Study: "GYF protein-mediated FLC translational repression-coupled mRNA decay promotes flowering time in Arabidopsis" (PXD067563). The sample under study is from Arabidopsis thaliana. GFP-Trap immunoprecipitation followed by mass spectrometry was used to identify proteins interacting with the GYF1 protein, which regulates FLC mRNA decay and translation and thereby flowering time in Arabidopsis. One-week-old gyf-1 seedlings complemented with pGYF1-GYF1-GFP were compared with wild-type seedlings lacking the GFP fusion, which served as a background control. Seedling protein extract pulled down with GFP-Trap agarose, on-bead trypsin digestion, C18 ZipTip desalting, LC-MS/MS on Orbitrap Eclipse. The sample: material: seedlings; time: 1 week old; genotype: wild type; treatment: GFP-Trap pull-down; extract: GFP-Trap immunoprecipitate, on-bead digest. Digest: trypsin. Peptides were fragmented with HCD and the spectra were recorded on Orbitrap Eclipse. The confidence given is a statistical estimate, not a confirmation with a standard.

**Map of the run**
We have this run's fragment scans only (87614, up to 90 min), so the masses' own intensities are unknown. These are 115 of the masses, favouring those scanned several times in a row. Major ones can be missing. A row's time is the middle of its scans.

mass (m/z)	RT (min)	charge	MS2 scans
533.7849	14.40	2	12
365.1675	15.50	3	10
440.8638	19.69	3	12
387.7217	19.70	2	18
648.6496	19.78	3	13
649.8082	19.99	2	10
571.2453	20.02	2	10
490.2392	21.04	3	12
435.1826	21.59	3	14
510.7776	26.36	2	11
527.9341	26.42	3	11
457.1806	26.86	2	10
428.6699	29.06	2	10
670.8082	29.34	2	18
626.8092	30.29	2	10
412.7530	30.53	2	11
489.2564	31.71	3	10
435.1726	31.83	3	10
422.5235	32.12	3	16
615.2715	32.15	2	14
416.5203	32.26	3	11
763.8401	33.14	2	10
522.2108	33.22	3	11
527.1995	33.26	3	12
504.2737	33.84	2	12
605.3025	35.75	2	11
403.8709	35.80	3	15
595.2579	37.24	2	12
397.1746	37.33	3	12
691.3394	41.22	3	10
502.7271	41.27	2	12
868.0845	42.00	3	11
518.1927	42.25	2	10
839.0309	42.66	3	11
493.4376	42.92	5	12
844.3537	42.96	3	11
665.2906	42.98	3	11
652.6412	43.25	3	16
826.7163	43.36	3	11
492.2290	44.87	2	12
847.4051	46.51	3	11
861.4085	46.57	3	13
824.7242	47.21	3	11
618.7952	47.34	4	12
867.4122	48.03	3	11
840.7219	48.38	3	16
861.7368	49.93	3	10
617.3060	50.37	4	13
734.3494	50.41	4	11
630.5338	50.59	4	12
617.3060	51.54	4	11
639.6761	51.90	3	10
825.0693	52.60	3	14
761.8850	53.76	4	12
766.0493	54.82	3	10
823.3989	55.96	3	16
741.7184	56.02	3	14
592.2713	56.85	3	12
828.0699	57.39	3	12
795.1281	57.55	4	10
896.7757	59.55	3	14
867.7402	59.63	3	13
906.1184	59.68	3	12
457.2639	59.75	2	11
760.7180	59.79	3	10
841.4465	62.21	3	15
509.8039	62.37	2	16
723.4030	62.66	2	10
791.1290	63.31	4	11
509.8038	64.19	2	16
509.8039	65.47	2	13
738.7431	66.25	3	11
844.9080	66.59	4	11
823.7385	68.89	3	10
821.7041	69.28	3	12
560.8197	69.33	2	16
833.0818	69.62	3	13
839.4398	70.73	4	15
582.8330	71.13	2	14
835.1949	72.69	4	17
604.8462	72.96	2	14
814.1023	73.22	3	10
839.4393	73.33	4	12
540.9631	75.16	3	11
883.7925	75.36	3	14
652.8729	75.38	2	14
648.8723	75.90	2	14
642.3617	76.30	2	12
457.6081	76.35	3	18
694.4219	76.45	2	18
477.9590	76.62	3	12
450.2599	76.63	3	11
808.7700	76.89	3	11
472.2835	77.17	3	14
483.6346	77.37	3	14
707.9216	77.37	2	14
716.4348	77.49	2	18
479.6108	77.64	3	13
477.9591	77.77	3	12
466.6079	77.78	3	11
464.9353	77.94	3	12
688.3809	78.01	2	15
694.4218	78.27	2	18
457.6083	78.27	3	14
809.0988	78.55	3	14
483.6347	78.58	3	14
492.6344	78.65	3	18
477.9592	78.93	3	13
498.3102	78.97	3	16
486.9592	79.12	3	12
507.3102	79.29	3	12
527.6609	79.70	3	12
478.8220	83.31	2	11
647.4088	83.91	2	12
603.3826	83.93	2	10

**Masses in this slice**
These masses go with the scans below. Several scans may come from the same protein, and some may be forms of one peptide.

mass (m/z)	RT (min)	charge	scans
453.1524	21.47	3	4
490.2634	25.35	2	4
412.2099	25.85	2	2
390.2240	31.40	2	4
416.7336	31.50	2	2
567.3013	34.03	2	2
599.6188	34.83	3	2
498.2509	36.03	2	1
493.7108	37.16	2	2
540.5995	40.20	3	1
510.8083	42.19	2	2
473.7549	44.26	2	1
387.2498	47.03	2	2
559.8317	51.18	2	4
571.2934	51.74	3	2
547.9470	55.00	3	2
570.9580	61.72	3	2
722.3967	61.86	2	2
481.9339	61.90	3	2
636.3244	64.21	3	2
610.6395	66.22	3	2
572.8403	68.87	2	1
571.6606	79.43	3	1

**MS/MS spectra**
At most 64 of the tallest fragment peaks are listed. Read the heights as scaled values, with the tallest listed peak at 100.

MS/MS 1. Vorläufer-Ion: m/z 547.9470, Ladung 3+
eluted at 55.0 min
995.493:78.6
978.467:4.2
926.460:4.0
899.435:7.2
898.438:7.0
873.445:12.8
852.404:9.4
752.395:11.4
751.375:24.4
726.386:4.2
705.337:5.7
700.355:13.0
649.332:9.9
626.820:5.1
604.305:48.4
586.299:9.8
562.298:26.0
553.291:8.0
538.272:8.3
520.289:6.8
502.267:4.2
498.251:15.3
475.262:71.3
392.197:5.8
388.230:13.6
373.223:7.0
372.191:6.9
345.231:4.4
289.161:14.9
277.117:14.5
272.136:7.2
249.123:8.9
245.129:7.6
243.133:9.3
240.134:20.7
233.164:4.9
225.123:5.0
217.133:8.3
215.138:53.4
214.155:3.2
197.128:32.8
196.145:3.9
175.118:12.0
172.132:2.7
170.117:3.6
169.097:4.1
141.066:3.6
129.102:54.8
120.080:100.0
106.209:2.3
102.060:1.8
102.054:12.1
Peak assignments: 175.118 y1, 289.161 y2, 388.230 y3, 475.262 y4, 604.305 y5, 751.375 y6, 898.438 y7, 995.493 y8, 498.251 y8^2+, 562.298 y9^2+, 626.820 y10^2+, 700.355 y11^2+, 243.133 b2, 272.136 y2-NH3, 586.299 y5-H2O, 978.467 y8-NH3, 553.291 y9-H2O^2+, 225.123 b2-H2O, 372.191 b3-H2O, 726.386 b6-H2O, 873.445 b7-H2O, 102.054 a1, 215.138 a2, 217.133 internal PF-CO, 245.129 internal PF, 249.123 internal FE-CO, 277.117 internal FE, 373.223 internal KPF, 392.197 internal PFF, 502.267 internal FEKP, 520.289 internal KPFF, 120.080 immonium F, 899.435 y7 13C
Potential peptides:
- ELFEKPFFESVNR (0.99)

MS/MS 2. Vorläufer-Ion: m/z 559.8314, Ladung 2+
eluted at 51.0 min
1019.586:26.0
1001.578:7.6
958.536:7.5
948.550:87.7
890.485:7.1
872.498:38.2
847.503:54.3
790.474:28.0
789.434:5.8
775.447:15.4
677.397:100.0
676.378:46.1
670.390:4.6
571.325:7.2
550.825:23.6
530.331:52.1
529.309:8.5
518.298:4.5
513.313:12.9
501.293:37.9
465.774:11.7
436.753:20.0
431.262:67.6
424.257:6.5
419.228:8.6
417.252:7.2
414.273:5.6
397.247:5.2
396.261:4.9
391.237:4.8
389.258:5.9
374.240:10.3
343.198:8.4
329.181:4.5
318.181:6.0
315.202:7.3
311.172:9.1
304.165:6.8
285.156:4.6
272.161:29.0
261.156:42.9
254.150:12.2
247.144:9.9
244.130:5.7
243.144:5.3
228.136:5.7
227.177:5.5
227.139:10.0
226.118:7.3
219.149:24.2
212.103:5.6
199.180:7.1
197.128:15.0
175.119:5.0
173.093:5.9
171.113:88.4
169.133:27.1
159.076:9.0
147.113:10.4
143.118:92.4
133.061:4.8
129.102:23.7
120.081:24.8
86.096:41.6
Peak assignments: 147.113 y1, 261.156 y2, 374.240 y3, 431.262 y4, 530.331 y5, 677.397 y6, 790.474 y7, 847.503 y8, 424.257 y8^2+, 948.550 y9, 1019.586 y10, 171.113 b2, 272.161 b3, 329.181 b4, 129.102 y1-H2O, 243.144 y2-H2O, 244.130 y2-NH3, 465.774 y9-H2O^2+, 1001.578 y10-H2O, 501.293 y10-H2O^2+, 254.150 b3-H2O, 311.172 b4-H2O, 571.325 b6-H2O, 670.390 b7-H2O, 143.118 a2, 550.825 p-H2O^2+, 159.076 internal TG, 173.093 internal AT, 228.136 internal LN, 285.156 internal GLN, 304.165 internal FVG, 318.181 internal GLF, 343.198 internal ATGL, 417.252 internal GLFV, 419.228 internal TGLF, 86.096 immonium L/I, 120.081 immonium F
Potential peptides:
- VATGLFVGLNK (0.99)
Likely co-fragmented peptide: VFPVYLQPR/2 at m/z 559.82, with 175.119 y1, 247.144 b2, 513.313 y4, 676.378 y5, 775.447 y6, 872.498 y7

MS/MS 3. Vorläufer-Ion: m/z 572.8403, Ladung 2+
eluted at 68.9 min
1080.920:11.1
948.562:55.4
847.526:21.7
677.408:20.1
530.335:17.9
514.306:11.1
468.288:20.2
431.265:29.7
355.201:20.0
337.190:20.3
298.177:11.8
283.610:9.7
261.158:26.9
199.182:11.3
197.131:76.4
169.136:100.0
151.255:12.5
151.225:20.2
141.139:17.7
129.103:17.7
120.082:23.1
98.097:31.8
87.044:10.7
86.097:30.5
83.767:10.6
Against scan 2, this peptide measures about 26.02 Da heavier. The peaks in common include that scan's y2, y4, y5, y6 and y9. Shifted by that mass: that scan's b2 to 197.131, b3 to 298.177, b4 to 355.201.
Peak assignments: 261.158 y2, 431.265 y4, 530.335 y5, 677.408 y6, 948.562 y9, 197.131 b2, 298.177 b3, 355.201 b4, 468.288 b5, 129.103 y1-H2O, 337.190 b4-H2O, 98.097 a1, 169.136 a2, 86.097 immonium L/I, 120.082 immonium F
Potential peptides:
- [+26.0157]-VATGLFVGLNK (0.90)

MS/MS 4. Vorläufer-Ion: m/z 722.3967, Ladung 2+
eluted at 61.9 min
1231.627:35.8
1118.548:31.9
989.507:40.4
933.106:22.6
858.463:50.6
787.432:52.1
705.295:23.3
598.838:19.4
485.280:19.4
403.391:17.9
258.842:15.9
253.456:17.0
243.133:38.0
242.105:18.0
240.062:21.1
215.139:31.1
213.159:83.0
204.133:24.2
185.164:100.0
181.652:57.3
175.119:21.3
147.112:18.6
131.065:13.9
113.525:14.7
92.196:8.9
Peak assignments: 147.112 y1, 204.133 y2, 787.432 y8, 858.463 y9, 989.507 y10, 1118.548 y11, 1231.627 y12, 213.159 b2, 185.164 a2, 215.139 internal LE-CO, 243.133 internal LE
Potential peptides:
- IVLEMAGVENALGK (0.99)

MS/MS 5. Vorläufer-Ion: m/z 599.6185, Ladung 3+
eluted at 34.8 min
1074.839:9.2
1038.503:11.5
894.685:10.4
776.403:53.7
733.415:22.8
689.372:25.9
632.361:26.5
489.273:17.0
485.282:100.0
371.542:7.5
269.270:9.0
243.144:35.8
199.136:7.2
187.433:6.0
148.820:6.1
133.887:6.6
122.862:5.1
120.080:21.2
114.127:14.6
Peak assignments: 485.282 b5, 243.144 b5^2+, 632.361 b6, 689.372 b7, 120.080 b2-NH3^2+
Potential peptides:
- RVAGTFGYM[+15.9949]SPEYFR (0.30)

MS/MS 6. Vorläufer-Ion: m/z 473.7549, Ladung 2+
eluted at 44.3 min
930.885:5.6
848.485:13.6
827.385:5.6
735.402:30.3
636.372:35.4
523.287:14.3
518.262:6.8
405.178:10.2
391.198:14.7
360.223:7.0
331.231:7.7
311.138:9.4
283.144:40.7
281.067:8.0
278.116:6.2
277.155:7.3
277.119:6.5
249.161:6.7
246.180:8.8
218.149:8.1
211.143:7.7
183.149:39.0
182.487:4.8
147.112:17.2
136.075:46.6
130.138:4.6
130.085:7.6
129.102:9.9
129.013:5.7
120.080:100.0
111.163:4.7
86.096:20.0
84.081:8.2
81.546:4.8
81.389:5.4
Peak assignments: 147.112 y1, 246.180 y2, 360.223 y3, 523.287 y4, 636.372 y5, 311.138 b2, 129.102 y1-H2O, 130.085 y1-NH3, 283.144 a2, 249.161 internal YL-CO, 277.155 internal YL, 391.198 internal LYN, 84.081 immonium K-NH3, 86.096 immonium L/I, 120.080 immonium F, 136.075 immonium Y
Potential peptides:
- FYLYNVK (0.99)

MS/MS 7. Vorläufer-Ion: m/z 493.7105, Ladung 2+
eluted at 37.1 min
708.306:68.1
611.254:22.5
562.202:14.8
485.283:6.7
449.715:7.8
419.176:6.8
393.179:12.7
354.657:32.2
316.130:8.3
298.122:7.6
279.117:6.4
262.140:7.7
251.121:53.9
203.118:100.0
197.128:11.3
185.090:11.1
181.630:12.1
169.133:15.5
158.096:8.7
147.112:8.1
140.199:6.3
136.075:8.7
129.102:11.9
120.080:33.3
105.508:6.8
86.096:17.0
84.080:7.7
Peak assignments: 147.112 y1, 262.140 y2, 393.179 y3, 611.254 y5, 708.306 y6, 354.657 y6^2+, 279.117 b2, 129.102 y1-H2O, 251.121 a2, 185.090 internal PS, 298.122 internal MPS-H2O, 316.130 internal MPS, 562.202 internal PSMMD, 84.080 immonium K-NH3, 120.080 immonium F
Potential peptides:
- FMPSMMDK (0.99)

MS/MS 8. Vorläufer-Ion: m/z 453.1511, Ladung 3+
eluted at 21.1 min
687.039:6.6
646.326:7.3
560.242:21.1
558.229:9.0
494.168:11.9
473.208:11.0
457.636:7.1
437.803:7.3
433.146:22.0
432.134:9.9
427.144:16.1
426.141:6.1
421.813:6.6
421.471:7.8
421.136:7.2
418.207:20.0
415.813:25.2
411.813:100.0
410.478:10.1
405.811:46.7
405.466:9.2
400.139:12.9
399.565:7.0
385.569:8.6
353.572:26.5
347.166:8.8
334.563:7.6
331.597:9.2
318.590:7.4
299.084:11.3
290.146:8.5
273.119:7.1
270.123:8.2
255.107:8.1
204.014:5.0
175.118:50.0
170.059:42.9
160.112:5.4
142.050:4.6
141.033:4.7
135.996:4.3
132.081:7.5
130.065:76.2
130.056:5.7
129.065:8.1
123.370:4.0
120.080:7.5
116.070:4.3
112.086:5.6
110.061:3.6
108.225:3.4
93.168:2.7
Peak assignments: none made
Potential peptides: unassigned

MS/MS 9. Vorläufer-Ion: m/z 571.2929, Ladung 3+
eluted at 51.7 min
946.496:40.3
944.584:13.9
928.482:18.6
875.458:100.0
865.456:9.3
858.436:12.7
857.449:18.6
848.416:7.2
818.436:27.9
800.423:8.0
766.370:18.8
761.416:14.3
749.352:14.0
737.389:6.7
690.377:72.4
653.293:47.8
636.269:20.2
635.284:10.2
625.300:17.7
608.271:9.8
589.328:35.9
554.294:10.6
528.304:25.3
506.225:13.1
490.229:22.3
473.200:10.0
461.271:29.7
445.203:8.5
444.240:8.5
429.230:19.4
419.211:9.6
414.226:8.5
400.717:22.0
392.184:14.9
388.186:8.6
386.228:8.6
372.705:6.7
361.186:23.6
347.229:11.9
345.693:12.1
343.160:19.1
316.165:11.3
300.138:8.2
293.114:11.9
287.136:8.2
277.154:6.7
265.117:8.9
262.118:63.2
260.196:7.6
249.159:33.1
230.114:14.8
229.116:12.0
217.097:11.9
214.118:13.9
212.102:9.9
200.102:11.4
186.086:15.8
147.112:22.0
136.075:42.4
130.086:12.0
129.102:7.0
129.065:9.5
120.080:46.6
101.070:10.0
Peak assignments: 147.112 y1, 260.196 y2, 347.229 y3, 461.271 y4, 589.328 y5, 690.377 y6, 345.693 y6^2+, 761.416 y7, 818.436 y8, 875.458 y9, 946.496 y10, 262.118 b2, 361.186 b3, 490.229 b4, 653.293 b5, 766.370 b6, 129.102 y1-H2O, 130.086 y1-NH3, 444.240 y4-NH3, 800.423 y8-H2O, 400.717 y8-H2O^2+, 857.449 y9-H2O, 858.436 y9-NH3, 429.230 y9-H2O^2+, 928.482 y10-H2O, 473.200 b4-NH3, 635.284 b5-H2O, 636.269 b5-NH3, 749.352 b6-NH3, 625.300 a5, 129.065 internal AG, 186.086 internal AGG, 212.102 internal TQ-H2O, 214.118 internal NV, 229.116 internal VE, 230.114 internal TQ, 249.159 internal YI-CO, 265.117 internal EY-CO, 277.154 internal YI, 287.136 internal GGAT, 293.114 internal EY, 343.160 internal NVE, 392.184 internal VEY, 506.225 internal NVEY, 101.070 immonium Q, 120.080 immonium F, 136.075 immonium Y
Potential peptides:
- FNVEYIAGGATQNSIK (0.99)

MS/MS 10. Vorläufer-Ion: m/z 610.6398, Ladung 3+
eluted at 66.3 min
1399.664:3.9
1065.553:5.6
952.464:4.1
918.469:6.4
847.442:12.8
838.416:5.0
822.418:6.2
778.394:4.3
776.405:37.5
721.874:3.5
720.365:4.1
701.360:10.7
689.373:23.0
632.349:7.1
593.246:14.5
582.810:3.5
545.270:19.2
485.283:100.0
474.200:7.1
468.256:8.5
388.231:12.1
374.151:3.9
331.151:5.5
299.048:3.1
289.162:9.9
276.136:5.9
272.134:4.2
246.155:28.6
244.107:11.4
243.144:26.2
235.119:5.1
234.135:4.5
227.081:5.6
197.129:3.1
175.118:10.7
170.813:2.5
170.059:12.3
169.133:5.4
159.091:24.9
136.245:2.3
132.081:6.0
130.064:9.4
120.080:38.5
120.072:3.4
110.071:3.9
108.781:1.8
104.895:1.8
Peak assignments: 175.118 y1, 246.155 y2, 545.270 y5, 701.360 y7, 838.416 y8, 952.464 y9, 1065.553 y10, 582.810 y11^2+, 720.365 y13^2+, 822.418 y15^2+, 244.107 b2, 110.071 immonium H, 120.080 immonium F, 159.091 immonium W
Potential peptides:
- WGFFQVLNHGVPSDAR (0.99)

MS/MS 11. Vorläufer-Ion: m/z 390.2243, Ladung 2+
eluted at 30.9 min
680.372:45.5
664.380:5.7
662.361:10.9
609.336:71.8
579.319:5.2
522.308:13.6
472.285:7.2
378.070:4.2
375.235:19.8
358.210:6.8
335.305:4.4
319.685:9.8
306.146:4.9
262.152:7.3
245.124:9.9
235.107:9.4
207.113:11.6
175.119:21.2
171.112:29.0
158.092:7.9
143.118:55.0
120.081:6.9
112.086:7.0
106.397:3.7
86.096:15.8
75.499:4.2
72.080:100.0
Peak assignments: 175.119 y1, 262.152 y2, 375.235 y3, 522.308 y4, 609.336 y5, 680.372 y6, 171.112 b2, 158.092 y1-NH3, 245.124 y2-NH3, 358.210 y3-NH3, 662.361 y6-H2O, 143.118 a2, 207.113 internal SF-CO, 235.107 internal SF, 306.146 internal ASF, 72.080 immonium V, 86.096 immonium L/I, 112.086 immonium R-NH3, 120.081 immonium F
Potential peptides:
- VASFLSR (0.99)

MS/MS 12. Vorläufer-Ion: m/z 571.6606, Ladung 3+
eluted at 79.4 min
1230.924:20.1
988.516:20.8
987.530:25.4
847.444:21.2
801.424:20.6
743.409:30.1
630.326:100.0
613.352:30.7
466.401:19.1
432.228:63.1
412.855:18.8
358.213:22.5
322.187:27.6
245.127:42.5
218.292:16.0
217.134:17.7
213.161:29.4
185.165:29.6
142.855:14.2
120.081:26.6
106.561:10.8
Peak assignments: 432.228 y4, 630.326 y6, 743.409 y7, 987.530 y9, 213.161 b2, 613.352 b6, 185.165 a2, 217.134 internal PF-CO, 245.127 internal PF, 358.213 internal IPF, 120.081 immonium F
Potential peptides:
- LVEITGIPFLPTPMGK (0.90)

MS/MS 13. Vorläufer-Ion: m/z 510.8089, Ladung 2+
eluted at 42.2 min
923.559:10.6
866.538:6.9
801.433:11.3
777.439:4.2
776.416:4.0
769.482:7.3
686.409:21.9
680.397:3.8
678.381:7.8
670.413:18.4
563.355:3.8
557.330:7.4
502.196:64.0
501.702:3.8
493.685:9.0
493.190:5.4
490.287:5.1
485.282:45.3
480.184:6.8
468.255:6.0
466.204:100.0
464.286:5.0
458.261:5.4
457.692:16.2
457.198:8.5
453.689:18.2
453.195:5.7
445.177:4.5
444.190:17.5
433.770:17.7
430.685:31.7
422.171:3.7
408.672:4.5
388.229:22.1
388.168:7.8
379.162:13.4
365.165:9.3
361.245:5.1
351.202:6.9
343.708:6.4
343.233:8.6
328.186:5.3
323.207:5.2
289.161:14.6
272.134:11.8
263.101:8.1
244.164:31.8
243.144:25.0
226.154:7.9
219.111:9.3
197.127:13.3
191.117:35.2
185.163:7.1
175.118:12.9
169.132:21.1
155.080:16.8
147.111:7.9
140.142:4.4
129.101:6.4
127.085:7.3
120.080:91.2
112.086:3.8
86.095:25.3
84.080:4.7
Peak assignments: 147.111 y1, 244.164 y2, 343.233 y3, 458.261 y4, 557.330 y5, 670.413 y6, 769.482 y7, 866.538 y8, 433.770 y8^2+, 923.559 y9, 155.080 b2, 351.202 b4, 464.286 b5, 563.355 b6, 678.381 b7, 777.439 b8, 129.101 y1-H2O, 226.154 y2-H2O, 127.085 a2, 323.207 a4, 328.186 internal LVD, 84.080 immonium K-NH3, 86.095 immonium L/I
Potential peptides:
- PGPVLVDVPK (0.99)

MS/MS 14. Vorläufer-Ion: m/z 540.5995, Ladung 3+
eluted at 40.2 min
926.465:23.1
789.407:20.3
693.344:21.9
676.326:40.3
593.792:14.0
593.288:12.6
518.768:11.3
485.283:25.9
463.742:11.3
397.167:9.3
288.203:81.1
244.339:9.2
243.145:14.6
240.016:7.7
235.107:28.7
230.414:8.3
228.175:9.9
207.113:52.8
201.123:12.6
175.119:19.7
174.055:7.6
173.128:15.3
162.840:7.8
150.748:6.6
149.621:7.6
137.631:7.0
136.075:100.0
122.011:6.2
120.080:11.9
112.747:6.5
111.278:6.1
Peak assignments: 175.119 y1, 288.203 y2, 676.326 y6, 789.407 y7, 926.465 y8, 463.742 y8^2+, 593.288 y10^2+, 693.344 y12^2+, 235.107 b2, 207.113 a2, 173.128 internal TV-CO, 201.123 internal TV, 397.167 internal MQH, 136.075 immonium Y, 593.792 y10^2+ 13C
Potential peptides:
- YATVMQHITGDDIR (0.99)

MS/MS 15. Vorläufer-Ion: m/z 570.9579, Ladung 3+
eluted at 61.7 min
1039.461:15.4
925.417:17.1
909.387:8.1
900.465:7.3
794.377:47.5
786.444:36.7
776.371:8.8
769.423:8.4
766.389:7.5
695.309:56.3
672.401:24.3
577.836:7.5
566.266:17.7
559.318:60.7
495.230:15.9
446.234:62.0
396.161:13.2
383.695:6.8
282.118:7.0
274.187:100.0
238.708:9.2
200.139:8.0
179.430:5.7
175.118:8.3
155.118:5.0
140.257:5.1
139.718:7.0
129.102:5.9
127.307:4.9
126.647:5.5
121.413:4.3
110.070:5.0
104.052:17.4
Peak assignments: 175.118 y1, 274.187 y2, 446.234 y4, 559.318 y5, 672.401 y6, 786.444 y7, 282.118 b3, 396.161 b4, 495.230 b5, 566.266 b6, 695.309 b7, 794.377 b8, 925.417 b9, 1039.461 b10, 769.423 y7-NH3, 900.465 y8-NH3, 776.371 b8-H2O, 104.052 immonium M, 110.070 immonium H
Potential peptides:
- SGHNVAEVMNLIGDVR (0.99)

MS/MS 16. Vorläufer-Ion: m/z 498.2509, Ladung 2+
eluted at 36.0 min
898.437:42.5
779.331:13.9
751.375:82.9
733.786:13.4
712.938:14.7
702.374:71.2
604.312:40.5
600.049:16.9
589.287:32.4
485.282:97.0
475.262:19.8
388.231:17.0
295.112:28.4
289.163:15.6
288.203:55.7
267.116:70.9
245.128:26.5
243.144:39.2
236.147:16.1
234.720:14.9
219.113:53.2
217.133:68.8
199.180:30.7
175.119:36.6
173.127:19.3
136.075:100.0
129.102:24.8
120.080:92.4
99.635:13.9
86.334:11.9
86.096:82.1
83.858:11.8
Against scan 1, this peptide measures about 646.33 Da lighter. Shared peaks include scan 1's y1, y2, y3, y4, y5, y6 and y7.
Peak assignments: 175.119 y1, 289.163 y2, 388.231 y3, 475.262 y4, 604.312 y5, 751.375 y6, 898.437 y7, 245.128 b2, 217.133 a2, 120.080 immonium F
Potential peptides:
- PFFESVNR (0.99)

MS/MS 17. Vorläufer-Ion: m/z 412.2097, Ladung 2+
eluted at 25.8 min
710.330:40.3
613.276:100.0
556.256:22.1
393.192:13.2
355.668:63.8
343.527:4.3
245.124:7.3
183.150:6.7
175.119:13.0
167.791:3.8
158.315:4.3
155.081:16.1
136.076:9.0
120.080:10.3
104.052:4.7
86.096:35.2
Peak assignments: 175.119 y1, 393.192 y3, 556.256 y4, 613.276 y5, 710.330 y6, 355.668 y6^2+, 245.124 y2-NH3, 183.150 a2, 155.081 internal PG, 86.096 immonium L/I, 104.052 immonium M, 136.076 immonium Y
Potential peptides:
- LPGYMSR (0.99)

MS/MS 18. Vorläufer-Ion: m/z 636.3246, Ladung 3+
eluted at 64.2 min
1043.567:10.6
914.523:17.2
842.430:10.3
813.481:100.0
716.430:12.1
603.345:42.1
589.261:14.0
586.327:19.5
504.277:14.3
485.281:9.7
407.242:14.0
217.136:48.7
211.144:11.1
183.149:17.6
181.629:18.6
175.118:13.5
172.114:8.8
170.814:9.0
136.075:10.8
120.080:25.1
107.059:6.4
Peak assignments: 175.118 y1, 504.277 y4, 603.345 y5, 716.430 y6, 813.481 y7, 407.242 y7^2+, 914.523 y8, 1043.567 y9, 586.327 y10^2+, 589.261 b6, 217.136 a2, 183.149 internal PI-CO, 211.144 internal PI, 120.080 immonium F
Potential peptides:
- MIGTDAFQETPIVEVTR (0.99)

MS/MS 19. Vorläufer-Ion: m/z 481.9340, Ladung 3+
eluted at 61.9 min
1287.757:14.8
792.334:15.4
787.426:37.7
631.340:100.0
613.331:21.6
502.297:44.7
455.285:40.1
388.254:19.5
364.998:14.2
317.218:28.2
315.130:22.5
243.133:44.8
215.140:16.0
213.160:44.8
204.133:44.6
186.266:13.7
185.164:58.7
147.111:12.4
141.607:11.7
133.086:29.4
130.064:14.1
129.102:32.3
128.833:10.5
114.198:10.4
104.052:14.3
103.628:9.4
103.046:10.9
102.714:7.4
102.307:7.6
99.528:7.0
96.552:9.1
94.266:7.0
Same neutral mass as scan 4, at another charge and at about the same time. The peaks in common include scan 4's b2, y1, y2 and y8.
Peak assignments: 147.111 y1, 204.133 y2, 317.218 y3, 388.254 y4, 502.297 y5, 631.340 y6, 787.426 y8, 213.160 b2, 455.285 b4, 129.102 y1-H2O, 613.331 y6-H2O, 185.164 a2, 215.140 internal LE-CO, 243.133 internal LE, 315.130 internal ENA, 104.052 immonium M
Potential peptides:
- IVLEMAGVENALGK (0.99)

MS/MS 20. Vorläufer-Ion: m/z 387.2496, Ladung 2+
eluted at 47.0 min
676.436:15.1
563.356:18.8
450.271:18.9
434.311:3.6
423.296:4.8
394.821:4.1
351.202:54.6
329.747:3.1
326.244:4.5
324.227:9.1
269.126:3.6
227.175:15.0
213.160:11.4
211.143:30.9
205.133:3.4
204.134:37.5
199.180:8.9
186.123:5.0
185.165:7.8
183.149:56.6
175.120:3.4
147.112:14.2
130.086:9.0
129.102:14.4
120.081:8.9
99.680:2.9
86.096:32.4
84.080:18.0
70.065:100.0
Peak assignments: 147.112 y1, 204.134 y2, 351.202 y3, 450.271 y4, 563.356 y5, 676.436 y6, 211.143 b2, 324.227 b3, 423.296 b4, 129.102 y1-H2O, 130.086 y1-NH3, 186.123 y2-H2O, 183.149 a2, 185.165 internal IV-CO, 199.180 internal LI-CO, 213.160 internal IV, 227.175 internal LI, 326.244 internal LIV, 70.065 immonium P, 84.080 immonium K-NH3, 86.096 immonium L/I, 120.081 immonium F
Potential peptides:
- PLIVFGK (0.99)

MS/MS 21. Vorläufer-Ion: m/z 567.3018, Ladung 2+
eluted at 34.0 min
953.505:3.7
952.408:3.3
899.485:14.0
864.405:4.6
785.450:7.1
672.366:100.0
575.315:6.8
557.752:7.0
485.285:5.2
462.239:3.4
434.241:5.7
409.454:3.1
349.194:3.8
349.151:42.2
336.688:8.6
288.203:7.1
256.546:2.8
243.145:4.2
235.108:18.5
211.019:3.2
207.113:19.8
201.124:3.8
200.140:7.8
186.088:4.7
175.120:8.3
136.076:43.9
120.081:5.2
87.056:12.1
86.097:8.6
Peak assignments: 175.120 y1, 288.203 y2, 575.315 y5, 672.366 y6, 336.688 y6^2+, 785.450 y7, 899.485 y8, 235.108 b2, 349.151 b3, 462.239 b4, 953.505 y9-NH3, 207.113 a2, 434.241 a4, 186.088 internal AN, 86.097 immonium L/I, 87.056 immonium N, 136.076 immonium Y
Potential peptides:
- YANLPASEIR (0.99)

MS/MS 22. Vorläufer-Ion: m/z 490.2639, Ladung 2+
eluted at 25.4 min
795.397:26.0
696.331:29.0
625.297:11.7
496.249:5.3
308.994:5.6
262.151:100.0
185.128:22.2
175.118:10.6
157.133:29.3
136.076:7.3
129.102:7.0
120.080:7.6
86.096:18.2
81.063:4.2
Peak assignments: 175.118 y1, 496.249 y4, 625.297 y5, 696.331 y6, 795.397 y7, 185.128 b2, 157.133 a2, 86.096 immonium L/I, 136.076 immonium Y
Potential peptides:
- AIVAESYAR (0.99)

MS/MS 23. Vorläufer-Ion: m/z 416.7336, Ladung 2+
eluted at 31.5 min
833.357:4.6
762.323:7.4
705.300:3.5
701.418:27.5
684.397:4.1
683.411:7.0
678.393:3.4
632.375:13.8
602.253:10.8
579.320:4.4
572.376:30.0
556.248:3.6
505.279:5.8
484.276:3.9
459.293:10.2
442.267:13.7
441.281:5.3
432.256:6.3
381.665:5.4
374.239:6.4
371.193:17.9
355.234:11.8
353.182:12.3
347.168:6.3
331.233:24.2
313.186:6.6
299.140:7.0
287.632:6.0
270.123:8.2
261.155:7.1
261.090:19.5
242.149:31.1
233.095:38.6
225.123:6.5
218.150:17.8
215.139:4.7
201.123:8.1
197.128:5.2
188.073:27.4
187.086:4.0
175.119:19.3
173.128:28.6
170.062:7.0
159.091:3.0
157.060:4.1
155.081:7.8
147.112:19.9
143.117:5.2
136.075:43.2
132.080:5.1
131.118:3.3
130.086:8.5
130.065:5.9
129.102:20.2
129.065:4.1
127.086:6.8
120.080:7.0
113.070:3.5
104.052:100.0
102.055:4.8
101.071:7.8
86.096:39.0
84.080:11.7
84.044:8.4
Peak assignments: 147.112 y1, 218.150 y2, 331.233 y3, 459.293 y4, 572.376 y5, 701.418 y6, 261.090 b2, 129.102 y1-H2O, 130.086 y1-NH3, 201.123 y2-NH3, 441.281 y4-H2O, 442.267 y4-NH3, 683.411 y6-H2O, 684.397 y6-NH3, 233.095 a2, 242.149 internal IQ, 313.186 internal QLA, 353.182 internal EIQ-H2O, 355.234 internal IQL, 371.193 internal EIQ, 484.276 internal EIQL, 84.044 immonium E-H2O, 84.080 immonium K-NH3, 86.096 immonium L/I, 101.071 immonium Q, 102.055 immonium E, 104.052 immonium M
Potential peptides:
- MEIQLAK (0.99)

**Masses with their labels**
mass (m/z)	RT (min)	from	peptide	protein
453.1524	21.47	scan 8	unlabelled	-
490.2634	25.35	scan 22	AIVAESYAR	SSU2
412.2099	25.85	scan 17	LPGYMSR	ALS
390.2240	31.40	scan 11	VASFLSR	UGP1
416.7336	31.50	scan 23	MEIQLAK	HACL
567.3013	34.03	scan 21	YANLPASEIR	FAP1
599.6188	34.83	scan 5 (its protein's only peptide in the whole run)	RVAGTFGYM[+15.9949]SPEYFR (only a guess)	CES101 (or a close relative), if the peptide is right (rests on one peptide)
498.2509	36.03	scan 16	PFFESVNR	SPDSYN2
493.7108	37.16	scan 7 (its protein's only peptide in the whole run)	FMPSMMDK	ribulose-phosphate 3-epimerase (A0A7G2E5Z7) (rests on one peptide)
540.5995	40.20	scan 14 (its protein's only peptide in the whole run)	YATVMQHITGDDIR	SAC7 (rests on one peptide)
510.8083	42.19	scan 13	PGPVLVDVPK	ALS
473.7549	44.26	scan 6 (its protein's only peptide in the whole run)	FYLYNVK	CRRSP38 (rests on one peptide)
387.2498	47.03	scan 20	PLIVFGK	HACL
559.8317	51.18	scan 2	VATGLFVGLNK	RPL36C
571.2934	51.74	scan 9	FNVEYIAGGATQNSIK	ADK1 (or a close relative)
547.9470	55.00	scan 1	ELFEKPFFESVNR	SPDSYN2
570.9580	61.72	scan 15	SGHNVAEVMNLIGDVR	PRS1
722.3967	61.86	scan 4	IVLEMAGVENALGK	rps5
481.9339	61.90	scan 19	IVLEMAGVENALGK	rps5
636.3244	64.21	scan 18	MIGTDAFQETPIVEVTR	ALS
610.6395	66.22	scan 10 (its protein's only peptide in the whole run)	WGFFQVLNHGVPSDAR	2-OXOGLUTARATE (rests on one peptide)
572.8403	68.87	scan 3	[+26.0157]-VATGLFVGLNK	RPL36C
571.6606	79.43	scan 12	LVEITGIPFLPTPMGK	HACL

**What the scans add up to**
- Scans 1 and 16: 2 peptides of Spermidine synthase 2 (SPDSYN2, O48661). These scans cover residues 215-227 of its 340 residues.
- Scans 12, 20 and 23: 3 peptides of 2-hydroxyacyl-CoA lyase (HACL, Q9LF46). These scans cover residues 219-225, 239-254 and 366-372 of its 572 residues.
- Scans 13, 17 and 18: 3 peptides of Acetolactate synthase, chloroplastic (ALS, P17597). These scans cover residues 200-216, 247-256 and 273-279 of its 670 residues.